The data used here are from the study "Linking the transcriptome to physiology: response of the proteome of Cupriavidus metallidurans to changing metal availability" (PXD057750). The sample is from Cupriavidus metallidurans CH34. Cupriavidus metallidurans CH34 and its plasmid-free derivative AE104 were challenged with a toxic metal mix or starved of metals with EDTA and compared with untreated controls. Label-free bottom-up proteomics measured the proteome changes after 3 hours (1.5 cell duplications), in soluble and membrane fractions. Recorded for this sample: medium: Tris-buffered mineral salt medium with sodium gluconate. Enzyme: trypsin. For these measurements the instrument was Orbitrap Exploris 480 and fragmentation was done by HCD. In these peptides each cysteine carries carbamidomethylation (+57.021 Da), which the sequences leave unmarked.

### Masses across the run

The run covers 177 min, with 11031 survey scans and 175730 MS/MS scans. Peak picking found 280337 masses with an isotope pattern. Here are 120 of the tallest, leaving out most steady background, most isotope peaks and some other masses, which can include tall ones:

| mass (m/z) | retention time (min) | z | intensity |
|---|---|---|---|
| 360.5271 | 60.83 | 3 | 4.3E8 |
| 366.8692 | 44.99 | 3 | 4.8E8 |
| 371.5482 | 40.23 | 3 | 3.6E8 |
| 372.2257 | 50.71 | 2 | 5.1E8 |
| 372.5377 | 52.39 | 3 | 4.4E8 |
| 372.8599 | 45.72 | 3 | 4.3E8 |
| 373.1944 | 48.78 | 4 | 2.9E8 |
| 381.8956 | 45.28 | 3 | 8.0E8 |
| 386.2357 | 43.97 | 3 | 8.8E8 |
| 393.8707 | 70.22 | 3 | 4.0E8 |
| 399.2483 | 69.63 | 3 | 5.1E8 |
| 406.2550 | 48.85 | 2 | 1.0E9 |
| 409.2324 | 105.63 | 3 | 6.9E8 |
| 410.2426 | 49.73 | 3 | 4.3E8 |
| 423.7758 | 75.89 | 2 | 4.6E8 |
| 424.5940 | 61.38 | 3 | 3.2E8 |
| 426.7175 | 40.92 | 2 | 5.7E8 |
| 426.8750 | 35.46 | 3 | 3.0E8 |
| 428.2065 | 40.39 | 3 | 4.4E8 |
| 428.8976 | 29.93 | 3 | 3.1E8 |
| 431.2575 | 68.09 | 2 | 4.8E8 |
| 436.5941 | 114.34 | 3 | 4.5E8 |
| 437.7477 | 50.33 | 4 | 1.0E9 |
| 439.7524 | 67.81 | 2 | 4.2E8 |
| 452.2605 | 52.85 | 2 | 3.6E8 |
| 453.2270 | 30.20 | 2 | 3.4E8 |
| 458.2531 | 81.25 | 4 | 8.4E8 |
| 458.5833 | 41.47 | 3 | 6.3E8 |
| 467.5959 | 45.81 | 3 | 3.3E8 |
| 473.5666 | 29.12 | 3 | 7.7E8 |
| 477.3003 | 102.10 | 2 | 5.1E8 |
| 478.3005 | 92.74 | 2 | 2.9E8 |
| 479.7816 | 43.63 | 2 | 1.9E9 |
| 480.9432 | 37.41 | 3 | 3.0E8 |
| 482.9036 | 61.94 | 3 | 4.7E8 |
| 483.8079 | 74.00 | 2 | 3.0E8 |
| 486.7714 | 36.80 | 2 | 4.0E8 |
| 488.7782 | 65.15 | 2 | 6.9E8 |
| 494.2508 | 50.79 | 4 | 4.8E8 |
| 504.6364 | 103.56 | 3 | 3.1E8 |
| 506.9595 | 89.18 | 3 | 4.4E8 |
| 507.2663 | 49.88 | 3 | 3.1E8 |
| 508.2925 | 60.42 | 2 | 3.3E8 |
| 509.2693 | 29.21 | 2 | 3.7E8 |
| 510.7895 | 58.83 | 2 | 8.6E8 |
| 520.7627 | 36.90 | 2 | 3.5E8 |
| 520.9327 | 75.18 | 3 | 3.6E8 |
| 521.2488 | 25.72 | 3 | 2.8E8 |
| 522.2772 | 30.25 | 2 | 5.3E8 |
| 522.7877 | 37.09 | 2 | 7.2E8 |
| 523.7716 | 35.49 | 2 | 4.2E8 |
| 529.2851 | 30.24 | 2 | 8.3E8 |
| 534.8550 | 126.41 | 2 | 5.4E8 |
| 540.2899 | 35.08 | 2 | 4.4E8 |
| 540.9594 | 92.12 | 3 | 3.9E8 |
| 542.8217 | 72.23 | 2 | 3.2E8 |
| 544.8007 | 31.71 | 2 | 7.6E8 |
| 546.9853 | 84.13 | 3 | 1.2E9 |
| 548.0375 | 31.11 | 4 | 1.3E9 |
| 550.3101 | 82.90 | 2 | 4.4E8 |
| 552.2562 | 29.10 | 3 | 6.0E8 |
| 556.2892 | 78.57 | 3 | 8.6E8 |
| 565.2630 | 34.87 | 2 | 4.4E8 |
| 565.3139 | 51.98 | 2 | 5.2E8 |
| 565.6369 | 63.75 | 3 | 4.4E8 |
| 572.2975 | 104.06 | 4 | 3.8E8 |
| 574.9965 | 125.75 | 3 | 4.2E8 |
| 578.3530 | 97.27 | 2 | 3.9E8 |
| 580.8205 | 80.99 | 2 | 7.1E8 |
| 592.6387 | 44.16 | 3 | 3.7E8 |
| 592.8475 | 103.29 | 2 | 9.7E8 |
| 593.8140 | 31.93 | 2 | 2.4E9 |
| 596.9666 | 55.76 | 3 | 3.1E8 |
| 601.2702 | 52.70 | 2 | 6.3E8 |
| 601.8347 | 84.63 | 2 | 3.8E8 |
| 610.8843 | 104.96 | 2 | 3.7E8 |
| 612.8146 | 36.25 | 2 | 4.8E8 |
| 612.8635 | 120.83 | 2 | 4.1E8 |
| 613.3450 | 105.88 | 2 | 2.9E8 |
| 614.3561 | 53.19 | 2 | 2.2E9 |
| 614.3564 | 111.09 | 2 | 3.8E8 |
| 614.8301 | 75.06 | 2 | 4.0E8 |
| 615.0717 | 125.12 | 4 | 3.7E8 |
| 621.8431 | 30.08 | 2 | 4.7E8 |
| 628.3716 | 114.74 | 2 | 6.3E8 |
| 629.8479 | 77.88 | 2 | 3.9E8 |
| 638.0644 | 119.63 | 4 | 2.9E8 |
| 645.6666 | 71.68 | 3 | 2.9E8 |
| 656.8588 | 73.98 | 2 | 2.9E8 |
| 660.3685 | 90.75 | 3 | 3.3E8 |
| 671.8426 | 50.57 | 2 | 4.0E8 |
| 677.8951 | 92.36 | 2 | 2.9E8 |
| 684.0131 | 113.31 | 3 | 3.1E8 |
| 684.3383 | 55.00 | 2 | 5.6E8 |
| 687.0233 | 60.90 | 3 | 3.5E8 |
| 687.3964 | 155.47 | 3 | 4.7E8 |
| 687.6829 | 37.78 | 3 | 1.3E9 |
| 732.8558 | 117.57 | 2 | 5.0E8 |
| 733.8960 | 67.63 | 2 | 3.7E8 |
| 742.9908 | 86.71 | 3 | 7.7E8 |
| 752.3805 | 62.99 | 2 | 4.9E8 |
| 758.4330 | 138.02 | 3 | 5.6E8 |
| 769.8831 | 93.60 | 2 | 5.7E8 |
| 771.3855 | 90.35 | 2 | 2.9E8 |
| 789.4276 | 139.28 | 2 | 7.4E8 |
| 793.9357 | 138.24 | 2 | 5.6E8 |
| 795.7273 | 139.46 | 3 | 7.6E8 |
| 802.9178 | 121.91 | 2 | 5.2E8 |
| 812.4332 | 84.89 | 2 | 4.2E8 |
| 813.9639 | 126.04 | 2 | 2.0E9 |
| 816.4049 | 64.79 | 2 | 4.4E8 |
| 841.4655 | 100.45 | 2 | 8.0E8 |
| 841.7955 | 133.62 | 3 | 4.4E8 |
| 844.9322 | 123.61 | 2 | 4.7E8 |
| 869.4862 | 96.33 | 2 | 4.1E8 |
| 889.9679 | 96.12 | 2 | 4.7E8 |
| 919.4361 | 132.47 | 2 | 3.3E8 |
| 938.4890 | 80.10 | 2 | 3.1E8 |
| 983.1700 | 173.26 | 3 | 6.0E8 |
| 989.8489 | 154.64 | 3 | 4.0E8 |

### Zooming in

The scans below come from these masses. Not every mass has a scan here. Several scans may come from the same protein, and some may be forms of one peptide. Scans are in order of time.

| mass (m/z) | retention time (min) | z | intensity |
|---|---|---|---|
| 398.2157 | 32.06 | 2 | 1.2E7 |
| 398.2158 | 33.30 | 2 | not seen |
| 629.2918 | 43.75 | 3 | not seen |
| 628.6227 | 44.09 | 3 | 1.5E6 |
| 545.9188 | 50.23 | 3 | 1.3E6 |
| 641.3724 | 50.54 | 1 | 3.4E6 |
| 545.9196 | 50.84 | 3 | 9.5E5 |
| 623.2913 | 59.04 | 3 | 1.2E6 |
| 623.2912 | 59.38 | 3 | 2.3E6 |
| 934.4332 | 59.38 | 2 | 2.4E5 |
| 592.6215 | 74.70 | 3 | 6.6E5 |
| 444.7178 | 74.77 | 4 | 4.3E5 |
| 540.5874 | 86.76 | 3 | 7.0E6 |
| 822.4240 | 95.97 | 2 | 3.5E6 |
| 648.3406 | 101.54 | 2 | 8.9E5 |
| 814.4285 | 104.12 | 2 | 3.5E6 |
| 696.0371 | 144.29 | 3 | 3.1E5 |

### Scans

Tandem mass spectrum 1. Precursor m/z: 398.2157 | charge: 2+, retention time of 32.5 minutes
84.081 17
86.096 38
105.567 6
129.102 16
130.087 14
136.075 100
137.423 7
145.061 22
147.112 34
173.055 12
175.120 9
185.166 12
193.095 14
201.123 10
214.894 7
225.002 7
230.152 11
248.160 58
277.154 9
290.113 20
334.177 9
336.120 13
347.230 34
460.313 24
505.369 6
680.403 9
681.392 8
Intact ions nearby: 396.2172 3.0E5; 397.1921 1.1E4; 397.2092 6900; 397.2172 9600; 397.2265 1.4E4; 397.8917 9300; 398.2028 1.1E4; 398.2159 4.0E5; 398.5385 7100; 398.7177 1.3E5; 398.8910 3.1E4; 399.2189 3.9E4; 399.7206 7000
Marked peaks: 84.081: Imm-K-NH3, 86.096: Imm-L/I, 129.102: y1-H2O, 130.087: y1-NH3, 136.075: Imm-Y, 145.061: a2, 147.112: y1, 173.055: b2, 201.123: int VT, 230.152: y2-H2O, 248.160: y2, 277.154: int YL, 334.177: int GYL, 336.120: b3, 347.230: y3, 460.313: y4, 680.403: y6
Best match: DGYLVTK
How sure: high
Source protein: Succinate-semialdehyde dehydrogenase (gabD, Q1LG97)

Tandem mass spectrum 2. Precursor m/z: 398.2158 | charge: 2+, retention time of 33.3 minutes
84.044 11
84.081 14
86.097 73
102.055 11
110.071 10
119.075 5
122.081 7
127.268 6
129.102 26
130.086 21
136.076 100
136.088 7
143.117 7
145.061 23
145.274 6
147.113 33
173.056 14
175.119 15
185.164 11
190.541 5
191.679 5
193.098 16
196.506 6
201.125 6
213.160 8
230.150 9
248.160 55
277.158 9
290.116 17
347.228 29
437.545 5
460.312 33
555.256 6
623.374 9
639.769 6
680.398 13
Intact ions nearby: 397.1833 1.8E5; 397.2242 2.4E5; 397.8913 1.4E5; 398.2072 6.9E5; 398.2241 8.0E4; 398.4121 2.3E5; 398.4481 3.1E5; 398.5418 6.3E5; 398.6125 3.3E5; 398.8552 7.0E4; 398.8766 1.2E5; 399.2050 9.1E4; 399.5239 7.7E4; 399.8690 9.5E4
The same precursor as scan 1. Shared peaks include scan 1's b2, y1, y2, y3, y4 and y6.
Marked peaks: 84.081: Imm-K-NH3, 86.097: Imm-L/I, 129.102: y1-H2O, 130.086: y1-NH3, 136.076: Imm-Y, 145.061: a2, 147.113: y1, 173.056: b2, 185.164: int LV-CO, 213.160: int LV, 230.150: y2-H2O, 248.160: y2, 347.228: y3, 460.312: y4, 623.374: y5, 680.398: y6
Best match: DGYLVTK
How sure: high
Source protein: Succinate-semialdehyde dehydrogenase (gabD, Q1LG97)

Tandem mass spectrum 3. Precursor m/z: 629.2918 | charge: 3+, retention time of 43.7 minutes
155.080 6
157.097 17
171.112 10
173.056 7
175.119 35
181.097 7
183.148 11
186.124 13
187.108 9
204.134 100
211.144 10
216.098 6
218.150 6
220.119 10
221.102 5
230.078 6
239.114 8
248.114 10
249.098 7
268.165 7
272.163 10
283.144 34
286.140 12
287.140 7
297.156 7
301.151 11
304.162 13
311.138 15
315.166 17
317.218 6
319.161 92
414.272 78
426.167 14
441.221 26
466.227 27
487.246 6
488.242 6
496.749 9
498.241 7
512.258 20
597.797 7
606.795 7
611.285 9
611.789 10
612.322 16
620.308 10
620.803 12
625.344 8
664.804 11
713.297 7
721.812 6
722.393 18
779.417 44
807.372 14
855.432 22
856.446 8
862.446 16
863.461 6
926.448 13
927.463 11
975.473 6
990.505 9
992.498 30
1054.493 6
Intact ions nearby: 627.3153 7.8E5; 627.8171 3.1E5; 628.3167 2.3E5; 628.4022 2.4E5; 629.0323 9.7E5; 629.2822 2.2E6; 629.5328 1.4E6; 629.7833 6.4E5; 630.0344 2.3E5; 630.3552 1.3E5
Marked peaks: 157.097: b2, 175.119: y1, 230.078: int GN[+0.9840]G, 268.165: int GPL, 286.140: int N[+0.9840]GL, 287.140: y2-NH3, 304.162: y2, 311.138: b4-H2O, 441.221: y3, 512.258: y4, 597.797: y11-H2O 2+, 606.795: y11 2+, 625.344: y5, 713.297: y13-NH3 2+, 721.812: y13 2+, 722.393: y6, 779.417: y7, 926.448: y8, 990.505: y9-CH4SO, 1054.493: y9
Best match: VGN[+0.9840]GLDDGTQM[+15.9949]GPLAHER picked at isotope +2
How sure: fairly high
Source protein: Succinate-semialdehyde dehydrogenase (gabD, Q1LG97)

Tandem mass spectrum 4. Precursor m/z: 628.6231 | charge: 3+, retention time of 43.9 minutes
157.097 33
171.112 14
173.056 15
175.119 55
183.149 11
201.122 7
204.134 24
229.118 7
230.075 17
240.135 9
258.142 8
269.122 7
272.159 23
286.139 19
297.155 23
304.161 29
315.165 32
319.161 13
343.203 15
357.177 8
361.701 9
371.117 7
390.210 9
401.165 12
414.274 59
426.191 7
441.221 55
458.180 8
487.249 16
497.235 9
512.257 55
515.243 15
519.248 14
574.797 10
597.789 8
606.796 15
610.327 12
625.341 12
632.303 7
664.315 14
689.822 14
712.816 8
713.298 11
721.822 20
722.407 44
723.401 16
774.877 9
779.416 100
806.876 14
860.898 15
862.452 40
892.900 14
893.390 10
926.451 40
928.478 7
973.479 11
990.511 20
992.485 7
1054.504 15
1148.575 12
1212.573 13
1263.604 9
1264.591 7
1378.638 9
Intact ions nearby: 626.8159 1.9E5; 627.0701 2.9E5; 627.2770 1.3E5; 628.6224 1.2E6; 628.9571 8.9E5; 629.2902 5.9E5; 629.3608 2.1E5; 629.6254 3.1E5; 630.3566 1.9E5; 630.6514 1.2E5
Marked peaks: 157.097: b2, 171.112: int GL, 173.056: int GN[+0.9840], 175.119: y1, 201.122: int LD-CO, 229.118: int LD, 230.075: int GN[+0.9840]G, 286.139: int N[+0.9840]GL, 304.161: y2, 361.701: y6 2+, 390.210: y7 2+, 401.165: int N[+0.9840]GLD, 441.221: y3, 512.257: y4, 519.248: y9-NH3 2+, 574.797: y11-CH4SO 2+, 597.789: y11-H2O 2+, 606.796: y11 2+, 625.341: y5, 632.303: y12-CH4SO 2+, 664.315: y12 2+, 689.822: y13-CH4SO 2+, 712.816: y13-H2O 2+, 713.298: y13-NH3 2+, 721.822: y13 2+, 722.407: y6, 774.877: y15-CH4SO 2+, 779.416: y7, 806.876: y15 2+, 860.898: y17-CH4SO 2+, 862.452: y8-CH4SO, 892.900: y17 2+, 926.451: y8, 990.511: y9-CH4SO, 1054.504: y9, 1148.575: y11-CH4SO, 1212.573: y11, 1263.604: y12-CH4SO, 1378.638: y13-CH4SO
Best match: VGN[+0.9840]GLDDGTQM[+15.9949]GPLAHER
How sure: high
Source protein: Succinate-semialdehyde dehydrogenase (gabD, Q1LG97)

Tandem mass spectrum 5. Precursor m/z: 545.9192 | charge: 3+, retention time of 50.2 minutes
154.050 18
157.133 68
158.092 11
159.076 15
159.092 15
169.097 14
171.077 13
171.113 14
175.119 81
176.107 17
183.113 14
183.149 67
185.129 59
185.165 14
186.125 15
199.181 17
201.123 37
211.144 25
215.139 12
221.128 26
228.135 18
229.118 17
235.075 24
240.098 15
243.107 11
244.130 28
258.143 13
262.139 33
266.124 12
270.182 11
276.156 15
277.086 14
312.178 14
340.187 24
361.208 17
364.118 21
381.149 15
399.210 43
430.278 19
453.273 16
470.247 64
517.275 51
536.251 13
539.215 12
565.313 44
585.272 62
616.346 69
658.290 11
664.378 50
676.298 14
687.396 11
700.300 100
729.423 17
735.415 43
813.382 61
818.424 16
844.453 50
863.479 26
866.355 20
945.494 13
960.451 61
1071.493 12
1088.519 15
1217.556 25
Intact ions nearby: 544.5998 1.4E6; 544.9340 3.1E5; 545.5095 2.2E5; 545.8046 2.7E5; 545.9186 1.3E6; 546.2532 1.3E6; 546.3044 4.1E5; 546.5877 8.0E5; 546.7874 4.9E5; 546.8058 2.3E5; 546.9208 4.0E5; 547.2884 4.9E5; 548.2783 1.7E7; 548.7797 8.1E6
Marked peaks: 157.133: a2, 158.092: y1-NH3, 175.119: y1, 185.129: b2, 312.178: y2, 364.118: int SM[+15.9949]E, 399.210: y3, 470.247: y4, 536.251: y9-NH3 2+, 585.272: y5, 658.290: b6-H2O, 676.298: b6, 700.300: y6, 813.382: y7, 960.451: y8, 1071.493: y9-NH3, 1088.519: y9, 1217.556: y10
Best match: IASM[+15.9949]EQFLDDASHR
How sure: high
Source protein: Succinate-semialdehyde dehydrogenase (gabD, Q1LG97)

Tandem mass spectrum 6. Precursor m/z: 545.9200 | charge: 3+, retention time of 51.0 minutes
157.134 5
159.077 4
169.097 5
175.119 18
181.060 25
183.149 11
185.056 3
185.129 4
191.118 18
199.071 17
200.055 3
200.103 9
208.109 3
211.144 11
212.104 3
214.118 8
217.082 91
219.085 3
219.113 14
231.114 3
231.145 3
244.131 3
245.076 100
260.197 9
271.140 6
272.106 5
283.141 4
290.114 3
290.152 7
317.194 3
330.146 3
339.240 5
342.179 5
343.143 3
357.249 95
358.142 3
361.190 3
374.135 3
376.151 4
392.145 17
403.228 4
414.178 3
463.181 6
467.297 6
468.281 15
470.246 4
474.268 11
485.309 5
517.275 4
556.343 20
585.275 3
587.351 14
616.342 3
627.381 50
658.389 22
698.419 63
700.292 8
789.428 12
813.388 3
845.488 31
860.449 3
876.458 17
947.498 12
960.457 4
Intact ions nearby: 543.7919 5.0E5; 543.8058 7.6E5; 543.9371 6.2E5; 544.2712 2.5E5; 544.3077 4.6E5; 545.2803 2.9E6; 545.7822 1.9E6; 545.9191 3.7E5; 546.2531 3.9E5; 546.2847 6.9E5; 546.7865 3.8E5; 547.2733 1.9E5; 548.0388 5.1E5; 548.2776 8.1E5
Same precursor as scan 5. Recurring here: scan 5's b2, y1, y4, y5, y6, y7 and y8.
Marked peaks: 157.134: a2, 175.119: y1, 185.129: b2, 470.246: y4, 585.275: y5, 700.292: y6, 813.388: y7, 960.457: y8
Best match: IASM[+15.9949]EQFLDDASHR
How sure: fairly high
Source protein: Succinate-semialdehyde dehydrogenase (gabD, Q1LG97)
Apparently also in the isolation window: DEFAAAQPLK, charge 2, m/z 545.28; its peaks: 245.076: b2, 260.197: y2, 357.249: y3, 392.145: b3, 463.181: b4, 485.309: y4, 556.343: y5, 627.381: y6, 698.419: y7, 845.488: y8

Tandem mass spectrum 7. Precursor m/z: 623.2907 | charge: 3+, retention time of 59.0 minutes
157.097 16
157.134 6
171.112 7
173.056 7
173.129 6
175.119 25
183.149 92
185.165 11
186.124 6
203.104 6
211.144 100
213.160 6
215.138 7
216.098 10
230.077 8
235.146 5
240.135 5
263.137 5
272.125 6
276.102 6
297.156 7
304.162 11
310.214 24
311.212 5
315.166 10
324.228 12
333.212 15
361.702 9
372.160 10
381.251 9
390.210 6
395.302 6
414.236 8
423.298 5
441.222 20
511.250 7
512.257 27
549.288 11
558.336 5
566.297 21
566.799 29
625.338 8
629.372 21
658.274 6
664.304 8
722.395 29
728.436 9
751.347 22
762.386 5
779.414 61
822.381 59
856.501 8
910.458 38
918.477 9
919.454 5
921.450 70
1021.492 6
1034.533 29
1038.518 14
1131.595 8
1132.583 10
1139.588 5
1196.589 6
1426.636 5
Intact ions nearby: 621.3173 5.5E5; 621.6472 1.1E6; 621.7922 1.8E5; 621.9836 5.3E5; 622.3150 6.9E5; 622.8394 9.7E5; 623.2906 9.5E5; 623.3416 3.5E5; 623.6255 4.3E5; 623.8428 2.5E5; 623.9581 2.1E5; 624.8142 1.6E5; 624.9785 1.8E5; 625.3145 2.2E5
Compared with scan 4, this peptide measures about 16.00 Da lighter. Recurring here: scan 4's y2, y3, y4, y5, y6, y6 2+, y7 and y7 2+. Moved by the same mass: that scan's y8 to 910.458, y9 to 1038.518, y11 to 1196.589.
Marked peaks: 157.097: b2, 175.119: y1, 230.077: int GN[+0.9840]G, 272.125: b3, 304.162: y2, 361.702: y6 2+, 390.210: y7 2+, 441.222: y3, 511.250: y9-NH3 2+, 512.257: y4, 625.338: y5, 722.395: y6, 762.386: y7-NH3, 779.414: y7, 910.458: y8, 1021.492: y9-NH3, 1038.518: y9, 1196.589: y11, 1426.636: y13
Best match: VGN[+0.9840]GLDDGTQMGPLAHER
How sure: fairly high
Source protein: Succinate-semialdehyde dehydrogenase (gabD, Q1LG97)

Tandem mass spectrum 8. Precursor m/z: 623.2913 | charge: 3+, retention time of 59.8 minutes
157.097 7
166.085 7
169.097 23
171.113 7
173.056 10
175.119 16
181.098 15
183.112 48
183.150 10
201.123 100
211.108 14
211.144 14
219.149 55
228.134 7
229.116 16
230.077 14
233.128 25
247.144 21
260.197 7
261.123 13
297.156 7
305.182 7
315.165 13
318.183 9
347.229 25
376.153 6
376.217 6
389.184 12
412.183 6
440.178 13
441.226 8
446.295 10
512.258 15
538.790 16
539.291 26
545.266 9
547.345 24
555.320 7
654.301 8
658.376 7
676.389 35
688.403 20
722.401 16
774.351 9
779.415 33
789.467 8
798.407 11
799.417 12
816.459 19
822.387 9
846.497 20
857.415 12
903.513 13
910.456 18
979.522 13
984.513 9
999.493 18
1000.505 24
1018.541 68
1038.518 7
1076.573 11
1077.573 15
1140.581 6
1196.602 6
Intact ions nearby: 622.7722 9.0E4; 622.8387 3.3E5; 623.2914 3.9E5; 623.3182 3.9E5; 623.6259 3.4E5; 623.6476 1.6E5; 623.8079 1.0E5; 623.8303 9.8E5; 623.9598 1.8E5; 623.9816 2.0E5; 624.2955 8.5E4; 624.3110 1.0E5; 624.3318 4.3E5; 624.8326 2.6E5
Same precursor as scan 7. Recurring here: that scan's y1, y3, y4, y6, y7, y8, y9 and y11.
Marked peaks: 157.097: b2, 175.119: y1, 441.226: y3, 512.258: y4, 722.401: y6, 774.351: b16-NH3 2+, 779.415: y7, 910.456: y8, 1038.518: y9, 1196.602: y11
Best match: VGN[+0.9840]GLDDGTQMGPLAHER
How sure: fairly high
Source protein: Succinate-semialdehyde dehydrogenase (gabD, Q1LG97)

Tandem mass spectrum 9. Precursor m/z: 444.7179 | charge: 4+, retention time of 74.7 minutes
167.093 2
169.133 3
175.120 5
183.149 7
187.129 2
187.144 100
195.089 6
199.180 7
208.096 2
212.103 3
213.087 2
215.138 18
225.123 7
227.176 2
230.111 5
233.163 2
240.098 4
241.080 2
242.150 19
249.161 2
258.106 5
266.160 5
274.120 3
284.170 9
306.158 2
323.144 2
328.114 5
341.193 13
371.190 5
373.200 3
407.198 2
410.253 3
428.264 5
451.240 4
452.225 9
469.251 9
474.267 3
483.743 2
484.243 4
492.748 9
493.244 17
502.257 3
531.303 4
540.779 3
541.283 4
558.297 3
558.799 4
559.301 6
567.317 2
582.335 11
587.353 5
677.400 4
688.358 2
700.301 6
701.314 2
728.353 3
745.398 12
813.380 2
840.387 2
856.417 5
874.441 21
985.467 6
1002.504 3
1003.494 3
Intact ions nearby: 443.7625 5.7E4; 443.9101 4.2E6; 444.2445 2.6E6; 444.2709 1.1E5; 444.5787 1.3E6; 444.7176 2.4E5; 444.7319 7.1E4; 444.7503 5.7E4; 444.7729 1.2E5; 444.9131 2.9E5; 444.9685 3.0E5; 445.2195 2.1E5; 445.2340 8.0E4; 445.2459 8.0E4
Against scan 6, this peptide measures about 140.10 Da heavier. The peaks in common include that scan's y1, y6 and y7.
Marked peaks: 175.120: y1, 407.198: y7 2+, 410.253: b4-H2O, 428.264: b4, 541.283: b5-H2O, 559.301: b5, 688.358: b6, 700.301: y6, 813.380: y7
Best match: RIASMEQFLDDASHR
How sure: fairly high
Source protein: Succinate-semialdehyde dehydrogenase (gabD, Q1LG97)
Apparently also in the isolation window: TLLQEYLQGHK, charge 3, m/z 443.91; its peaks: 215.138: b2, 284.170: y2, 341.193: y3, 469.251: y4, 582.335: y5, 745.398: y6, 874.441: y7, 1002.504: y8

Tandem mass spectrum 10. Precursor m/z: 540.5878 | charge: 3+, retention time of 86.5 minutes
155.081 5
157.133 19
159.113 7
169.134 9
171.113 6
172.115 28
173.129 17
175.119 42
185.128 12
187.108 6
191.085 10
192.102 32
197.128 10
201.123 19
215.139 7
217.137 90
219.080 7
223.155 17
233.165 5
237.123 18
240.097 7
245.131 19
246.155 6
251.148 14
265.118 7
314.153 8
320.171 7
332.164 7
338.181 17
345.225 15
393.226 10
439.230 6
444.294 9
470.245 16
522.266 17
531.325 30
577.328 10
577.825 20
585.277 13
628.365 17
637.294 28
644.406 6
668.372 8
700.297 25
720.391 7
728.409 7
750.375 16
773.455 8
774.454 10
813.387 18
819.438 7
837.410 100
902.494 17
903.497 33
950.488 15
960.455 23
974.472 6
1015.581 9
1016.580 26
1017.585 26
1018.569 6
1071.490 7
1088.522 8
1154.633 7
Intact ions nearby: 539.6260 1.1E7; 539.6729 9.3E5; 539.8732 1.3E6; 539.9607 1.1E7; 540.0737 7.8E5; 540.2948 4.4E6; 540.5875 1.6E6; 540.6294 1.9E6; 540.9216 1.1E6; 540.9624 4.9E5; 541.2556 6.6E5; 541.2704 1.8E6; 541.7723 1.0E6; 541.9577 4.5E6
Compared with scan 5, the neutral mass is about 15.99 Da lighter. Recurring here: scan 5's b2, y1, y4, y5, y6, y7, y8 and y9.
Marked peaks: 157.133: a2, 175.119: y1, 185.128: b2, 470.245: y4, 585.277: y5, 700.297: y6, 813.387: y7, 960.455: y8, 1071.490: y9-NH3, 1088.522: y9
Best match: IASMEQFLDDASHR
How sure: high
Source protein: Succinate-semialdehyde dehydrogenase (gabD, Q1LG97)
Apparently also in the isolation window: YTSIHIEELSVVAR, charge 3, m/z 539.63; its peaks: 246.155: y2, 265.118: b2, 345.225: y3, 444.294: y4, 531.325: y5, 644.406: y6, 773.455: y7, 902.494: y8, 1015.581: y9

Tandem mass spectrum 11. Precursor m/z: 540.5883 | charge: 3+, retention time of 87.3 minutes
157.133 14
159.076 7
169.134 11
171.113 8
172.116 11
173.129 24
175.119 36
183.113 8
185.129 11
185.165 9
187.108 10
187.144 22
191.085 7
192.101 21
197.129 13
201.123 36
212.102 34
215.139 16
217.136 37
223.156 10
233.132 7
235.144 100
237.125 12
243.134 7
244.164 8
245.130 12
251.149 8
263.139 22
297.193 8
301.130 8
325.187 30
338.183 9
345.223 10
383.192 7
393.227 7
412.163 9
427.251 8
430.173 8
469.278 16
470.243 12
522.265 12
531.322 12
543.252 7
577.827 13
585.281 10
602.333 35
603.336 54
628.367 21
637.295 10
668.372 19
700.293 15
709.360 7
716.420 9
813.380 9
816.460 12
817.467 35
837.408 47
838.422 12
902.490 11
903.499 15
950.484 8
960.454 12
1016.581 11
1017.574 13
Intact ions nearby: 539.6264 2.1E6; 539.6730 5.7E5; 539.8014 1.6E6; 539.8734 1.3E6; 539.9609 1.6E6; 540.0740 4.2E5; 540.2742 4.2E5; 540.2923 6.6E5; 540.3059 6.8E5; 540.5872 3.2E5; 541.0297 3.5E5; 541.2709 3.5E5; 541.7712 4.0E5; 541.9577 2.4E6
Same precursor as scan 10. Shared peaks include that scan's b2, y1, y4, y5, y6, y7 and y8.
Marked peaks: 157.133: a2, 175.119: y1, 185.129: b2, 244.164: a3, 470.243: y4, 585.281: y5, 700.293: y6, 813.380: y7, 960.454: y8
Best match: IASMEQFLDDASHR
How sure: fairly high
Source protein: Succinate-semialdehyde dehydrogenase (gabD, Q1LG97)
Apparently also in the isolation window: MLSIDEAFR, charge 2, m/z 541.27; its peaks: 245.130: b2, 393.227: y3, 522.265: y4, 637.295: y5, 837.408: y7

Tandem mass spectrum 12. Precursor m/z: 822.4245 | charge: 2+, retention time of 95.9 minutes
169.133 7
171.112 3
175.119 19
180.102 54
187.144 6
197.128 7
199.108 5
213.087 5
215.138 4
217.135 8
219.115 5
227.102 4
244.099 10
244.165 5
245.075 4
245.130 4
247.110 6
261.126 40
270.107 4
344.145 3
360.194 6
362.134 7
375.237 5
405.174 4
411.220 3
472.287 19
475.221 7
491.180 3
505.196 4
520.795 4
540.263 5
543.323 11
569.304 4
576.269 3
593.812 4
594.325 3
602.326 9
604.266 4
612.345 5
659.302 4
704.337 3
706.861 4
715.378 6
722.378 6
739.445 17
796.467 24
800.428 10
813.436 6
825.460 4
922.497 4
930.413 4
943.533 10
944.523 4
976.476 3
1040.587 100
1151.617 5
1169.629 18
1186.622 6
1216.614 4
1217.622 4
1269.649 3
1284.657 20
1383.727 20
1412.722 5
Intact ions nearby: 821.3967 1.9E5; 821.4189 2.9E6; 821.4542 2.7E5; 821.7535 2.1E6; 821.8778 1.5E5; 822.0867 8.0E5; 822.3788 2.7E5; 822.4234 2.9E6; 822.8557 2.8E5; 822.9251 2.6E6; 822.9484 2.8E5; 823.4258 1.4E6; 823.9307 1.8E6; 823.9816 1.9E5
Marked peaks: 171.112: int VA, 175.119: y1, 197.128: b2-CH4SO, 199.108: int EP-CO, 217.135: int PF-CO, 219.115: int M[+15.9949]V-CO, 227.102: int EP, 245.075: int DE, 245.130: int PF, 247.110: int M[+15.9949]V, 261.126: b2, 344.145: int VDE, 360.194: b3, 375.237: y3, 472.287: y4, 475.221: b4, 491.180: int M[+15.9949]VDE, 520.795: y10 2+, 540.263: b5-CH4SO, 543.323: y5, 569.304: int PFGPVA, 576.269: a5, 604.266: b5, 739.445: y7, 796.467: y8, 943.533: y9, 1040.587: y10, 1151.617: y11-H2O, 1169.629: y11, 1284.657: y12, 1383.727: y13
Best match: LM[+15.9949]VDEPFGPVAPVTR
How sure: high
Source protein: Succinate-semialdehyde dehydrogenase (gabD, Q1LG97)

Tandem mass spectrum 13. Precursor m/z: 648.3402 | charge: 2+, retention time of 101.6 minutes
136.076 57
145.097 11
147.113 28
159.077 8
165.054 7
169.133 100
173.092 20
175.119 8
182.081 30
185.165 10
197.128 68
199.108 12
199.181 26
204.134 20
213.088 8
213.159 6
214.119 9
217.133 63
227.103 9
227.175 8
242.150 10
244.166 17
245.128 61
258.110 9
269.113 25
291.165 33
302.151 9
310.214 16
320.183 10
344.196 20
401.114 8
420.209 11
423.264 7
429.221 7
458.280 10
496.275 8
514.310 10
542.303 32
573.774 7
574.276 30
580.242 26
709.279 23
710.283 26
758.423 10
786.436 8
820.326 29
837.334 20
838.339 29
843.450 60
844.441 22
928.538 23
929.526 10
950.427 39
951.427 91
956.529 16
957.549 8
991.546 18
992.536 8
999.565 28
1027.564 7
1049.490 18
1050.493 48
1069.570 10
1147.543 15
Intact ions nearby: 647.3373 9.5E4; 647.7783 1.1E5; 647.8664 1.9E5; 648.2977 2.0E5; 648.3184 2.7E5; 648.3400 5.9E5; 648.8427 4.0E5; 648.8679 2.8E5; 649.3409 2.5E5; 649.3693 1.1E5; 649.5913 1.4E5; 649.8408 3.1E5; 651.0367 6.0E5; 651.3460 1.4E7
Marked peaks: 136.076: Imm-Y, 182.081: y1, 269.113: y2, 320.183: b6 2+, 429.221: b4, 514.310: a5, 542.303: b5, 786.436: b7, 843.450: b8, 928.538: a9, 956.529: b9, 999.565: a10, 1027.564: b10
Best match: RANSLPFGLASY
How sure: high
Source protein: Succinate-semialdehyde dehydrogenase (gabD, Q1LG97)

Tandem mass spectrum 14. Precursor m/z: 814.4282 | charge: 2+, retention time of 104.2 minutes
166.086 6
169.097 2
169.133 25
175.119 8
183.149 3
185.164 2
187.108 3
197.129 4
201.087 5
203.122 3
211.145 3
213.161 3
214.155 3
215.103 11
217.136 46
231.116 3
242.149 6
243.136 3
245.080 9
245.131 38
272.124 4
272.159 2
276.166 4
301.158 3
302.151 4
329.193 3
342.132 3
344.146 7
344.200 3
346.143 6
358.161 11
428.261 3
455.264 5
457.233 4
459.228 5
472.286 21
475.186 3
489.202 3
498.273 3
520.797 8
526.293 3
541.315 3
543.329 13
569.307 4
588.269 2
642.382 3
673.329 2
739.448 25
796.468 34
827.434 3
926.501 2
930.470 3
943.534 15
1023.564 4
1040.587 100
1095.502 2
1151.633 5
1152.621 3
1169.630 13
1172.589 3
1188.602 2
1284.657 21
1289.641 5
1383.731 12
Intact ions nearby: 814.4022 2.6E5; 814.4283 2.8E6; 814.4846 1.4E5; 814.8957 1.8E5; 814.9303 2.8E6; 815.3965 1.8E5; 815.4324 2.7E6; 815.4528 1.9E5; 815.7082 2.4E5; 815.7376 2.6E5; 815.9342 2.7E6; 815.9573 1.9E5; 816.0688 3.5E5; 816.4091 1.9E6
Compared with scan 12, this peptide measures about 15.99 Da lighter. The peaks in common include that scan's y7, y8, y9, y10, y10 2+, y11, y12 and y13. Moved by the same mass: that scan's b2 to 245.131, b3 to 344.200, b4 to 459.228, b5 to 588.269.
Marked peaks: 169.097: int AP, 169.133: int PV-CO, 175.119: y1, 187.108: int VD-CO, 197.129: int PV, 203.122: int MV-CO, 215.103: int VD, 217.136: a2, 231.116: int MV, 245.131: b2, 276.166: y2, 302.151: int PFG, 342.132: int DEP, 344.146: int VDE, 344.200: b3, 346.143: int MVD, 455.264: y4-NH3, 459.228: b4, 472.286: y4, 475.186: int MVDE, 498.273: int PFGPV, 520.797: y10 2+, 526.293: y5-NH3, 543.329: y5, 569.307: int PFGPVA, 588.269: b5, 739.448: y7, 796.468: y8, 926.501: y9-NH3, 943.534: y9, 1023.564: y10-NH3, 1040.587: y10, 1151.633: y11-H2O, 1169.630: y11, 1284.657: y12, 1383.731: y13
Best match: LMVDEPFGPVAPVTR
How sure: high
Source protein: Succinate-semialdehyde dehydrogenase (gabD, Q1LG97)

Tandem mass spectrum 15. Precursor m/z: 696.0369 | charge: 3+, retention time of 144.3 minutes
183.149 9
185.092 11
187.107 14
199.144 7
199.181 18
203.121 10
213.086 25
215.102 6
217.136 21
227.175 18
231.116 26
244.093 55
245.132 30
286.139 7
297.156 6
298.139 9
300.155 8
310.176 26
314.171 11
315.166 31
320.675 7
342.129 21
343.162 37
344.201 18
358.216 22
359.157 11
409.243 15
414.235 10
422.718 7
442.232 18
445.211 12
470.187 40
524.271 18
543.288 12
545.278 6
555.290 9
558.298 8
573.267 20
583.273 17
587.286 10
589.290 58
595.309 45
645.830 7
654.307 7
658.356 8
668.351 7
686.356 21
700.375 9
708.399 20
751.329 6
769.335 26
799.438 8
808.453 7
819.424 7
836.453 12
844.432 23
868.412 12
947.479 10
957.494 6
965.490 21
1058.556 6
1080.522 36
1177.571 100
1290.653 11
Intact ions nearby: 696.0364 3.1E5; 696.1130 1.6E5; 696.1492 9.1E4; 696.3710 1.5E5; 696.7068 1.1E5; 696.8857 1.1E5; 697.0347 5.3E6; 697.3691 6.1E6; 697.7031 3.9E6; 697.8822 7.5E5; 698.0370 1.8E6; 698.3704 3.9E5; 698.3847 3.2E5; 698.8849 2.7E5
Marked peaks: 320.675: b6 2+, 422.718: b8 2+, 543.288: b5, 558.298: b11 2+, 808.453: y7, 844.432: b8, 965.490: y18 2+, 1058.556: y9
Best match: RAN[+0.9840]SLPFGLASYVFTNSLK
How sure: very low
Source protein: Succinate-semialdehyde dehydrogenase (gabD, Q1LG97), if the peptide is right

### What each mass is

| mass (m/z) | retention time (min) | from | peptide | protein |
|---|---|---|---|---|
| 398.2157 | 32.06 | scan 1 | DGYLVTK | gabD |
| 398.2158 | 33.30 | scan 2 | DGYLVTK | gabD |
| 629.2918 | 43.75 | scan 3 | VGN[+0.9840]GLDDGTQM[+15.9949]GPLAHER picked at isotope +2 | gabD |
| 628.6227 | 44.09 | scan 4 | VGN[+0.9840]GLDDGTQM[+15.9949]GPLAHER | gabD |
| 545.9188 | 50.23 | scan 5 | IASM[+15.9949]EQFLDDASHR | gabD |
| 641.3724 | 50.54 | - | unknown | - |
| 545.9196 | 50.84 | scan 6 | IASM[+15.9949]EQFLDDASHR | gabD |
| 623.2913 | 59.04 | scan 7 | VGN[+0.9840]GLDDGTQMGPLAHER | gabD |
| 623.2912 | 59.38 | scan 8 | VGN[+0.9840]GLDDGTQMGPLAHER | gabD |
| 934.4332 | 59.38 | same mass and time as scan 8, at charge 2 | VGN[+0.9840]GLDDGTQMGPLAHER | gabD |
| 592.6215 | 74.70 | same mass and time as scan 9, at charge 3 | RIASMEQFLDDASHR | gabD |
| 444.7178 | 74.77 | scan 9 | RIASMEQFLDDASHR | gabD |
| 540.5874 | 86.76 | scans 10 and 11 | IASMEQFLDDASHR | gabD |
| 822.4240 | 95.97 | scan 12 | LM[+15.9949]VDEPFGPVAPVTR | gabD |
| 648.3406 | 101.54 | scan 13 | RANSLPFGLASY | gabD |
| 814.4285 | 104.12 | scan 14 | LMVDEPFGPVAPVTR | gabD |
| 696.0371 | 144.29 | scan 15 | RAN[+0.9840]SLPFGLASYVFTNSLK (only a guess) | gabD, if the peptide is right |

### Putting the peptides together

- Scans 1, 2, 3, 4, 5, 6, 7, 8, 9, 10, 11, 12, 13 and 14: 6 peptides of Succinate-semialdehyde dehydrogenase (gabD, Q1LG97). These scans cover residues 312-344, 376-390, 400-411 and 464-470 of its 475 residues. Scan 15 may belong here too.